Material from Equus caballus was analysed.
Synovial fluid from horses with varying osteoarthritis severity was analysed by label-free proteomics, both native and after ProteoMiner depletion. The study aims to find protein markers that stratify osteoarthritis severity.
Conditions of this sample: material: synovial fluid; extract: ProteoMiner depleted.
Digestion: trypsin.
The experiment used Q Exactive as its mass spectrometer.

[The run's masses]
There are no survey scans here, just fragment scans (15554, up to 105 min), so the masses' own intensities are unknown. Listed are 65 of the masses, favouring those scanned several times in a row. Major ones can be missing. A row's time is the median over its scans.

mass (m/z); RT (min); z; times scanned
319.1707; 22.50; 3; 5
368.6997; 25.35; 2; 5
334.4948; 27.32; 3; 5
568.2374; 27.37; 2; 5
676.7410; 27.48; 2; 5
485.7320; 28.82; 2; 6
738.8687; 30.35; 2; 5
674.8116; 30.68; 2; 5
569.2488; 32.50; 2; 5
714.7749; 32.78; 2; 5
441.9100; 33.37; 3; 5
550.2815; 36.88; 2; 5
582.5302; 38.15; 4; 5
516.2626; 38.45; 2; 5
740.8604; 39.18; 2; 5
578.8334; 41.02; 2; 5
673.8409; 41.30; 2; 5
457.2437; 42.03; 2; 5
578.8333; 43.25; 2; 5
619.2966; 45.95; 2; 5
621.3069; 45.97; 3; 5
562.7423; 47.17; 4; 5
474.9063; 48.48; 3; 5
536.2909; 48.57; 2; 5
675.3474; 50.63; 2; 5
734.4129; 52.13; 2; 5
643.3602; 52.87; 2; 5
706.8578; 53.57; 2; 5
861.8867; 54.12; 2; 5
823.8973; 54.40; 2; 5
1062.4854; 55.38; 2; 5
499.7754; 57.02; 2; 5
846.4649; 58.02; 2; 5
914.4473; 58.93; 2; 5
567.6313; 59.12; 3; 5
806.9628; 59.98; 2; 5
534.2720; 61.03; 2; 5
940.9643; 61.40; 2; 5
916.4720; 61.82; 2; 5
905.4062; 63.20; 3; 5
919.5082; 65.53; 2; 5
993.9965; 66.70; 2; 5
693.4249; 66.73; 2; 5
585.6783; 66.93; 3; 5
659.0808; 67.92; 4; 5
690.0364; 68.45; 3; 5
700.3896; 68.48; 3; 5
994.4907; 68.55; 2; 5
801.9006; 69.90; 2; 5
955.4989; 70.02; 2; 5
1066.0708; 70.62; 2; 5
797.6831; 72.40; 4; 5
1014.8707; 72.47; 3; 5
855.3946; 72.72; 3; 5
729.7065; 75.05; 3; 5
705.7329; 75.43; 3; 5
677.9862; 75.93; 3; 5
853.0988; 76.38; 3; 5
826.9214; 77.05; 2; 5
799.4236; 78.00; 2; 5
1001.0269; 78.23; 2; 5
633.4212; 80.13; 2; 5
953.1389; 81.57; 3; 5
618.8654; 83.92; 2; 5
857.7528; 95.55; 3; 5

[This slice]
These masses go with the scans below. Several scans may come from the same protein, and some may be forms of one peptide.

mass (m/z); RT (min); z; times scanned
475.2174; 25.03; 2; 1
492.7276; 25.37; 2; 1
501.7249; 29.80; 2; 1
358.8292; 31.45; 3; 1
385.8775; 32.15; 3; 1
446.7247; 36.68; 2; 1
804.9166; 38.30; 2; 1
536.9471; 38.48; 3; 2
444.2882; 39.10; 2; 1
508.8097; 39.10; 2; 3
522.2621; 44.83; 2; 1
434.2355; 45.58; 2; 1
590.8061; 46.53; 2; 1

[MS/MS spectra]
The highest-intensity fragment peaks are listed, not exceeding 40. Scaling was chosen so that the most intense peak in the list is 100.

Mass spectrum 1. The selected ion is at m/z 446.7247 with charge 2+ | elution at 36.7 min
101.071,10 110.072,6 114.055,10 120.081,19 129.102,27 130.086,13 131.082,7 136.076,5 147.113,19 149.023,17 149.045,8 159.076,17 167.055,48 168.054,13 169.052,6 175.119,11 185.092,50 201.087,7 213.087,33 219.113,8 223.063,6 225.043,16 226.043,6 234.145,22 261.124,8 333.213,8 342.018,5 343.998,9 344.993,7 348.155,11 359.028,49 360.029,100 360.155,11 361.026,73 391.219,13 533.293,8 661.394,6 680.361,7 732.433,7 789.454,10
Proposed peptide: (+26)-ADFAEVSK
Posterior probability: 0.85
Runners-up: none in contention
Source protein: Albumin (ALB, P35747)
Ions assigned:
mz,ion
185.092,a2
213.087,b2
129.102,y1-H2O
234.145,y2
147.113,y1
120.081,imm F
130.086,y1-NH3
360.155,b3
348.155,internal-FAE
533.293,y5
333.213,y3
680.361,y6

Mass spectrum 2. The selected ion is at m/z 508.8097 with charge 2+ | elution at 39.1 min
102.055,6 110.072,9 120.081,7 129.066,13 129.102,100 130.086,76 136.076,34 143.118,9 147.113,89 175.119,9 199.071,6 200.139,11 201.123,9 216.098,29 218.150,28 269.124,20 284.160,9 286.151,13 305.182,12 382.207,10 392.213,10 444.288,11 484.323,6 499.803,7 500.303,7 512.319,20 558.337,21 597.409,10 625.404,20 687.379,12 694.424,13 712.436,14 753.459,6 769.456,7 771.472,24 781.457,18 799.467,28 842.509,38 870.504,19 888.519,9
Proposed peptide: ERILLSSAK
Posterior probability: 0.99
Runners-up: none in contention
Source protein: Albumin (ALB, P35747)
Ions assigned:
mz,ion
129.102,y1-H2O
147.113,y1
130.086,y1-NH3
842.509,a8
218.150,y2
799.467,b7
771.472,a7
269.124,b2-NH3
625.404,b5
512.319,b4
870.504,b8
781.457,b7-H2O
712.436,b6
286.151,b2
694.424,b6-H2O
305.182,y3
200.139,y2-H2O
444.288,y8 2+
597.409,a5
382.207,b3-NH3
392.213,y4
201.123,y2-NH3
500.303,parent-H2O 2+ M+1
499.803,parent-H2O 2+
484.323,a4
102.055,a1

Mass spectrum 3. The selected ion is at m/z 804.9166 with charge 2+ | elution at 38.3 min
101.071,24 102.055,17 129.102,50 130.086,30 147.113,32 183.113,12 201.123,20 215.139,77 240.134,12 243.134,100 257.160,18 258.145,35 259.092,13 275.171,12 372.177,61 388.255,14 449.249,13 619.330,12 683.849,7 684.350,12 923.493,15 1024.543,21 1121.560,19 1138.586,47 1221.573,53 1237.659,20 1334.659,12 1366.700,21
Proposed peptide: LEEVNTYRTDLQK
Posterior probability: 0.99
Runners-up: none in contention
Source protein: Apolipoprotein A-IV (APOA4, A0A5F5PEE6)
Ions assigned:
mz,ion
243.134,b2
215.139,a2
372.177,b3
1221.573,b10
129.102,y1-H2O
1138.586,y9
258.145,y2-NH3
147.113,y1
130.086,y1-NH3
101.071,imm Q
1024.543,y8
1366.700,y11
1237.659,y10
1121.560,y9-NH3
257.160,y2-H2O
102.055,imm E
923.493,y7
388.255,y3
259.092,internal-EE
1334.659,b11
275.171,y2
619.330,y10 2+
683.849,y11 2+

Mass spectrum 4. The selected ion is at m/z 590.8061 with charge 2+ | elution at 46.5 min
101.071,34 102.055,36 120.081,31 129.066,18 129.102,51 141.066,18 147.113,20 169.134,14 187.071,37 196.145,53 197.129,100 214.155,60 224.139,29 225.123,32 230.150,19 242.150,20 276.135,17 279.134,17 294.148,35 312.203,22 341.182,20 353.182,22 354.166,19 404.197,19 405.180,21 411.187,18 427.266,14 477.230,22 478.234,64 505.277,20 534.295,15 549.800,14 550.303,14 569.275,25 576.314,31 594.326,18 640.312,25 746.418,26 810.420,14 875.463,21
Proposed peptide: QLEGLAFQM(ox)K
Posterior probability: 0.99
Runners-up: none in contention
Source protein: Apolipoprotein A-IV (APOA4, A0A5F5PEE6)
Ions assigned:
mz,ion
214.155,a2
129.102,y1-H2O
102.055,imm E
294.148,y2
101.071,a1
225.123,b2-NH3
576.314,y5-CH4SO
120.081,imm F
224.139,b2-H2O
746.418,y7-CH4SO
640.312,y5
569.275,y4
353.182,b3-H2O
875.463,y8-CH4SO
405.180,y3-NH3
147.113,y1
242.150,b2
505.277,y4-CH4SO
404.197,y3-H2O
354.166,b3-NH3
230.150,y2-CH4SO
411.187,b4-NH3
594.326,b6-H2O
810.420,y7

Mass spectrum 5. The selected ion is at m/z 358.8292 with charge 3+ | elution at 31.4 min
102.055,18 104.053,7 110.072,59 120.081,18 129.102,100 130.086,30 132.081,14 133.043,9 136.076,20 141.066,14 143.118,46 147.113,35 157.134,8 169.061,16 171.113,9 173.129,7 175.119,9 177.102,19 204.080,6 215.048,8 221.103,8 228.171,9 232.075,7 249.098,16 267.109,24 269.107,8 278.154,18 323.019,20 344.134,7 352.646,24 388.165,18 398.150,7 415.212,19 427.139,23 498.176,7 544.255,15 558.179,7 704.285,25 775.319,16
Proposed peptide: EGLAC(cam)EHMK
Posterior probability: 0.99
Runners-up: none in contention
Source protein: Complement C8 alpha chain (C8A, A0A5F5PQS3)
Ions assigned:
mz,ion
129.102,y1-H2O
110.072,imm H
143.118,internal-GL-CO
147.113,y1
130.086,y1-NH3
704.285,y5
267.109,internal-EH
352.646,y5 2+
427.139,internal-C(cam)EH
415.212,y3
102.055,a1
278.154,y2
388.165,y6 2+
249.098,internal-EH-H2O
169.061,b2-H2O
775.319,y6
544.255,y4
133.043,imm C(cam)
171.113,internal-GL
269.107,internal-HM
498.176,internal-AC(cam)EH
344.134,y5-NH3 2+
104.053,imm M
398.150,internal-EHM
232.075,internal-AC(cam)
558.179,internal-C(cam)EHM
204.080,internal-AC(cam)-CO

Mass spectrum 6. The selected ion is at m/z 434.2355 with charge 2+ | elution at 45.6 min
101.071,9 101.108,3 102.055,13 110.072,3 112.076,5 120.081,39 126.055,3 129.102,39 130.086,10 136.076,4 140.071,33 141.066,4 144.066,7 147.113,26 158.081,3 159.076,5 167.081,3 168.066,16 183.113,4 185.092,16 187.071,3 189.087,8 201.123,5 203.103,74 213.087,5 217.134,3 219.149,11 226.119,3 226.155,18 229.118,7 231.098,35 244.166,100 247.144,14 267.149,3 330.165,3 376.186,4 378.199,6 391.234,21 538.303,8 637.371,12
Proposed peptide: TEVFFPK
Posterior probability: 0.99
Runners-up: none in contention
Source protein: Serpin family A member 10 (SERPINA10, A0A5F5Q4D2)
Ions assigned:
mz,ion
244.166,y2
203.103,a2
120.081,imm F
129.102,y1-H2O
231.098,b2
147.113,y1
391.234,y3
226.155,y2-H2O
247.144,internal-VF
102.055,imm E
637.371,y5
219.149,internal-VF-CO
130.086,y1-NH3
538.303,y4
229.118,internal-EV
213.087,b2-H2O
201.123,internal-EV-CO
376.186,internal-EVF
330.165,b3
101.108,imm K

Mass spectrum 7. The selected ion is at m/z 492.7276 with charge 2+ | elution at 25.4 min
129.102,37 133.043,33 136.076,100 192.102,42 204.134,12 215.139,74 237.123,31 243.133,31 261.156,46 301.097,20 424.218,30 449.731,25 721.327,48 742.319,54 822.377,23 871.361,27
Proposed peptide: IEGTC(cam)YGGK
Posterior probability: 0.99
Runners-up: none in contention
Source protein: Beta-defensin 1 (A0A9E8JWP9)
Ions assigned:
mz,ion
136.076,imm Y
215.139,a2
742.319,y7
261.156,y3
129.102,y1-H2O
133.043,imm C(cam)
243.133,b2
424.218,y4
871.361,y8
204.134,y2

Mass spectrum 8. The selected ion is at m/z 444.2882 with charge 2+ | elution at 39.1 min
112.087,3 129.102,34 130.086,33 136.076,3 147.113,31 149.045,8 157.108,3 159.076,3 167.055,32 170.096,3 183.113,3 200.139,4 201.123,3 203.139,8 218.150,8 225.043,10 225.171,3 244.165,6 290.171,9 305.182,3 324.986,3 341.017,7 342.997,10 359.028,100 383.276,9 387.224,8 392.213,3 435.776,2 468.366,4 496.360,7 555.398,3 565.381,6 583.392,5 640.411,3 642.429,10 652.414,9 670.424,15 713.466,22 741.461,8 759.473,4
Compared with scan 2, this peptide measures about 129.04 Da lighter. Recurring here: that scan's y1, y2, y3 and y4. Shifted by that mass: scan 2's b4 to 383.276 (b3 here), b5 to 496.360 (b4 here), b6 to 583.392 (b5 here), b7 to 670.424 (b6 here), b8 to 741.461 (b7 here).
Proposed peptide: RILLSSAK
Posterior probability: 0.99
Runners-up: none in contention
Source protein: Albumin (ALB, P35747)
Ions assigned:
mz,ion
129.102,y1-H2O
130.086,y1-NH3
147.113,y1
713.466,a7
670.424,b6
642.429,a6
383.276,b3
652.414,b6-H2O
218.150,y2
741.461,b7
496.360,b4
565.381,b5-H2O
583.392,b5
468.366,a4
200.139,y2-H2O
305.182,y3
392.213,y4
112.087,imm R-NH3
201.123,y2-NH3
555.398,a5
435.776,parent-NH3 2+

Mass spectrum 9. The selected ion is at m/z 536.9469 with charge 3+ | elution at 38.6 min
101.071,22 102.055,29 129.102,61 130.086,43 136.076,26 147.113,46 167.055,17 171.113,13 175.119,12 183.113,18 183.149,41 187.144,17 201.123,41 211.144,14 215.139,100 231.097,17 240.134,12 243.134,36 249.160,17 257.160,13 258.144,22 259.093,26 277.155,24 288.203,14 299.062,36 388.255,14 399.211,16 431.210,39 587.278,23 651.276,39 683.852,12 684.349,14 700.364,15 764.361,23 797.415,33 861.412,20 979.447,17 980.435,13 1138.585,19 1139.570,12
The same neutral mass as scan 3, at another charge and at about the same time. The peaks in common include that scan's b2, y1, y3, y9 and y11 2+.
Proposed peptide: LEEVNTYRTDLQK
Posterior probability: 0.90
Runners-up: none in contention
Source protein: Apolipoprotein A-IV (APOA4, A0A5F5PEE6)
Ions assigned:
mz,ion
215.139,a2
129.102,y1-H2O
147.113,y1
130.086,y1-NH3
243.134,b2
102.055,imm E
136.076,imm Y
101.071,imm Q
258.144,y2-NH3
1138.585,y9
388.255,y3
684.349,y11 2+ M+1
257.160,y2-H2O
683.852,y11 2+

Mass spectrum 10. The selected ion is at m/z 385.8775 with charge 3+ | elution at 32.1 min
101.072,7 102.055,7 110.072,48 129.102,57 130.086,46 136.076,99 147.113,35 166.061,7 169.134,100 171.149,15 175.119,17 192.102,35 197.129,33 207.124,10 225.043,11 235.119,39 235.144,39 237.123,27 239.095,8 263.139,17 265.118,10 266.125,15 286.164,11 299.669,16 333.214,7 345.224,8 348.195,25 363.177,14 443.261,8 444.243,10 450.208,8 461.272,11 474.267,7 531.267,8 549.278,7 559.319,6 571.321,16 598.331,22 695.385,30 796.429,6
Proposed peptide: PVYTPHQSVK
Posterior probability: 0.99
Runners-up: none in contention
Source protein: Complement C5 (C5, A0A9L0RMF3)
Ions assigned:
mz,ion
169.134,a2
136.076,imm Y
129.102,y1-H2O
110.072,imm H
130.086,y1-NH3
235.119,internal-PH
235.144,internal-VY-CO
147.113,y1
197.129,b2
695.385,y6
237.123,internal-YT-CO
348.195,y6 2+
598.331,y5
263.139,internal-VY
299.669,y5 2+
266.125,internal-HQ
363.177,internal-PHQ
461.272,y4
444.243,y4-NH3
265.118,internal-YT
207.124,internal-PH-CO
443.261,y4-H2O
450.208,internal-PHQS
101.072,imm Q
333.214,y3
549.278,internal-PHQSV
796.429,y7

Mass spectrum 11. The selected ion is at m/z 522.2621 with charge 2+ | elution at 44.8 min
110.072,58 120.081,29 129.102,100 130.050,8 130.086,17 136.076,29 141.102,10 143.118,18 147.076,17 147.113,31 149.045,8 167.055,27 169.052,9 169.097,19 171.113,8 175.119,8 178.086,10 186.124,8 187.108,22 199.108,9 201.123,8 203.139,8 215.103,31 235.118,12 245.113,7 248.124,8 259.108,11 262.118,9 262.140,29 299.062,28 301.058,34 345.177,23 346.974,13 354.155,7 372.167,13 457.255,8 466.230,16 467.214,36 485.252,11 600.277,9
Proposed peptide: VDLSFHPTQ
Posterior probability: 0.50
Runners-up: none in contention
Source protein: Alpha-2-macroglobulin (A2M, F6QAD8), if the peptide is right
Ions assigned:
mz,ion
110.072,imm H
215.103,b2
120.081,imm F
345.177,y3
187.108,a2
147.076,y1
372.167,internal-SFH
485.252,internal-LSFH
248.124,y2
130.050,y1-NH3
354.155,internal-SFH-H2O

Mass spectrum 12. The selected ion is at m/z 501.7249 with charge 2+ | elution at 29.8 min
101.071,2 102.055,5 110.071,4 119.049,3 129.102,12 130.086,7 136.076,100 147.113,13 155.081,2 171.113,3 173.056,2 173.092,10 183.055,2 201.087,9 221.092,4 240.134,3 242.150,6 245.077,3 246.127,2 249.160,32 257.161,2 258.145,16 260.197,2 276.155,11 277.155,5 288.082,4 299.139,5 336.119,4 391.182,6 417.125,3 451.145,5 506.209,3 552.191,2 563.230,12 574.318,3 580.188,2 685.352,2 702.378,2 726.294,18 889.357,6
Proposed peptide: LYYGDDEK
Posterior probability: 0.99
Runners-up: none in contention
Source protein: Complement C8 alpha chain (C8A, A0A5F5PQS3)
Ions assigned:
mz,ion
136.076,imm Y
249.160,a2
726.294,y6
258.145,y2-H2O
147.113,y1
129.102,y1-H2O
563.230,y5
276.155,y2
130.086,y1-NH3
391.182,y3
889.357,y7
451.145,internal-YGDD
102.055,imm E
277.155,b2
288.082,internal-GDD
336.119,internal-YGD
221.092,internal-YG
245.077,internal-DE
506.209,y4
417.125,internal-GDDE
173.056,internal-GD

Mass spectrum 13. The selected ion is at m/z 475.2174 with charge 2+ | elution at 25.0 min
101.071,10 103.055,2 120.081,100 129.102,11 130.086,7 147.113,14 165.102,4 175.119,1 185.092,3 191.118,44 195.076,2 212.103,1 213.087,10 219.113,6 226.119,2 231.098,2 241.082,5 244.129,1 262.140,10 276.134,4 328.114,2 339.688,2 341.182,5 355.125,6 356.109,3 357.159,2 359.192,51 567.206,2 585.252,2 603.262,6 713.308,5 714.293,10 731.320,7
Proposed peptide: AFQEDPDK
Posterior probability: 0.99
Runners-up: none in contention
Source protein: Albumin (ALB, P35747)
Ions assigned:
mz,ion
120.081,imm F
359.192,y3
191.118,a2
147.113,y1
129.102,y1-H2O
714.293,y6-NH3
101.071,imm Q
262.140,y2
213.087,internal-DP
731.320,y6
130.086,y1-NH3
219.113,b2
603.262,y5
713.308,y6-H2O
341.182,y3-H2O
276.134,internal-FQ
185.092,internal-DP-CO
357.159,y6-H2O 2+
328.114,internal-DPD
585.252,y5-H2O
244.129,y2-H2O

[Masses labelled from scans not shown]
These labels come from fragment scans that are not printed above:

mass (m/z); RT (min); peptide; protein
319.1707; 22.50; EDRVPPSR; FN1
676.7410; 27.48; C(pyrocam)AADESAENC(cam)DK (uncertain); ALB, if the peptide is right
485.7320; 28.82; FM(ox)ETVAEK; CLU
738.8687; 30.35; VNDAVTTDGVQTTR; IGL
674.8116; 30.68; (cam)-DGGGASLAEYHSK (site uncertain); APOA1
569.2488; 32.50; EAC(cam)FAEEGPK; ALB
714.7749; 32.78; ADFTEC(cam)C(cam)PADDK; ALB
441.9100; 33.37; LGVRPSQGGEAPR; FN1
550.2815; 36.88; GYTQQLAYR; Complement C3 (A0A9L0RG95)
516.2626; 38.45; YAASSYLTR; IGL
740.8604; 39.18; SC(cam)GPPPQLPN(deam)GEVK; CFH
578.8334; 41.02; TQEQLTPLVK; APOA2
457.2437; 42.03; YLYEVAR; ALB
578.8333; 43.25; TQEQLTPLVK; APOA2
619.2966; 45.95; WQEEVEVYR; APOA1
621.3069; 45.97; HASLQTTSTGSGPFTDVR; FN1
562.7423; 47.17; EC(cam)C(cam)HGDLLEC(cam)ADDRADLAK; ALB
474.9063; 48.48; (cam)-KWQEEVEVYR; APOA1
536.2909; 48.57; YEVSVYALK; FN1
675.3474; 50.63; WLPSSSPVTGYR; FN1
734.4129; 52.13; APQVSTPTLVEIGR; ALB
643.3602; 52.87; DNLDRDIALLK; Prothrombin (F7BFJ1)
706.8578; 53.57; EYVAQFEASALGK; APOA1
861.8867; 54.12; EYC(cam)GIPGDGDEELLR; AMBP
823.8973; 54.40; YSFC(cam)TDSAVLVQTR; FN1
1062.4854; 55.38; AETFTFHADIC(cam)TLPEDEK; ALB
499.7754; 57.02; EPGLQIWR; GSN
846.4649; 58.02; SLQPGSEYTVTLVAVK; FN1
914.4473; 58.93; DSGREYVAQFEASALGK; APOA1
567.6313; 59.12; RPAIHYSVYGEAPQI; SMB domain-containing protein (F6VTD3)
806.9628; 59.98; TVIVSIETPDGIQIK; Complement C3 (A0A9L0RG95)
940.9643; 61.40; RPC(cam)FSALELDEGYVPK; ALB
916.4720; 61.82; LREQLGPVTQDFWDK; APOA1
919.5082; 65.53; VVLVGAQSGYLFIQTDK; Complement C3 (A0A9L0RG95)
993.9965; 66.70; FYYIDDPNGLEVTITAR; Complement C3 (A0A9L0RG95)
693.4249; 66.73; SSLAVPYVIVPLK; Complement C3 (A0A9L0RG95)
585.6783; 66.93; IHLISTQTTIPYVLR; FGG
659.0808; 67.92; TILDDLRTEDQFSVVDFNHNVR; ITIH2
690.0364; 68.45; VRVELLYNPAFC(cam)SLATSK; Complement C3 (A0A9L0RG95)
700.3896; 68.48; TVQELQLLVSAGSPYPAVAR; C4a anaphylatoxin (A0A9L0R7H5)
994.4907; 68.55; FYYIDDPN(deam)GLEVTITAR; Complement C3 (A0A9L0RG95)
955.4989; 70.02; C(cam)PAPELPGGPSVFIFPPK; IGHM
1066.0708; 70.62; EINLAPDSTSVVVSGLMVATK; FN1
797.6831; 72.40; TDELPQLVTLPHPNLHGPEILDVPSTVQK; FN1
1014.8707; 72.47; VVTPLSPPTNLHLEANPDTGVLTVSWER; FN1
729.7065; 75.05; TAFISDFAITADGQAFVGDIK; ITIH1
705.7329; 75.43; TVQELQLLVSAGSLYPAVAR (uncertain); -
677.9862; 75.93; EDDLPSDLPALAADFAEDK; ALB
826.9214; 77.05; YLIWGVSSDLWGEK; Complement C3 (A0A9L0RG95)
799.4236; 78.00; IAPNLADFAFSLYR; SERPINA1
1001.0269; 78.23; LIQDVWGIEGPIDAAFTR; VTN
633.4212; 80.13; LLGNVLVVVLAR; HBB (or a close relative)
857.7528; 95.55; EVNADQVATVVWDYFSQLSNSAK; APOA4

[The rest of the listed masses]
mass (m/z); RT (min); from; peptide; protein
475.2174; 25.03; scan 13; AFQEDPDK; ALB
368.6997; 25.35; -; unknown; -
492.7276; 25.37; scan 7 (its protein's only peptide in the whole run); IEGTC(cam)YGGK; Beta-defensin 1 (A0A9E8JWP9) (rests on one peptide)
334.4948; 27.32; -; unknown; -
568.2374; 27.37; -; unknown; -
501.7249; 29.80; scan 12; LYYGDDEK; C8A
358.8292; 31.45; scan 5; EGLAC(cam)EHMK; C8A
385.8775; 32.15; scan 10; PVYTPHQSVK; Complement C5 (A0A9L0RMF3)
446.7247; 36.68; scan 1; (+26)-ADFAEVSK; ALB
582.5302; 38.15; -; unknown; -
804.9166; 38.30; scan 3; LEEVNTYRTDLQK; APOA4
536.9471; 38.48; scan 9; LEEVNTYRTDLQK; APOA4
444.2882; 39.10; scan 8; RILLSSAK; ALB
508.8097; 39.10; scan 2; ERILLSSAK; ALB
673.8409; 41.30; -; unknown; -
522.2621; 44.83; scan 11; VDLSFHPTQ (uncertain); A2M, if the peptide is right
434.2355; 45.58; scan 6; TEVFFPK; SERPINA10
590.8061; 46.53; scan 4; QLEGLAFQM(ox)K; APOA4
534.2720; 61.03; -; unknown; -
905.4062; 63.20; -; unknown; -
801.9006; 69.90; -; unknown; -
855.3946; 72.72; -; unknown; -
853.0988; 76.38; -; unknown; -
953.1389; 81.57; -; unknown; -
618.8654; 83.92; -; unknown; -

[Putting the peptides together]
- Scans 1, 2, 8 and 13: 4 peptides of Albumin (ALB, P35747). These scans cover residues 149-156, 210-218 and 249-256 of its 607 residues.
- Scans 3, 4 and 9: 2 peptides of Apolipoprotein A-IV (APOA4, A0A5F5PEE6). These scans cover residues 66-78 and 237-246 of its 381 residues.
- Scans 5 and 12: 2 peptides of Complement C8 alpha chain (C8A, A0A5F5PQS3). These scans cover residues 200-207 and 529-537 of its 589 residues.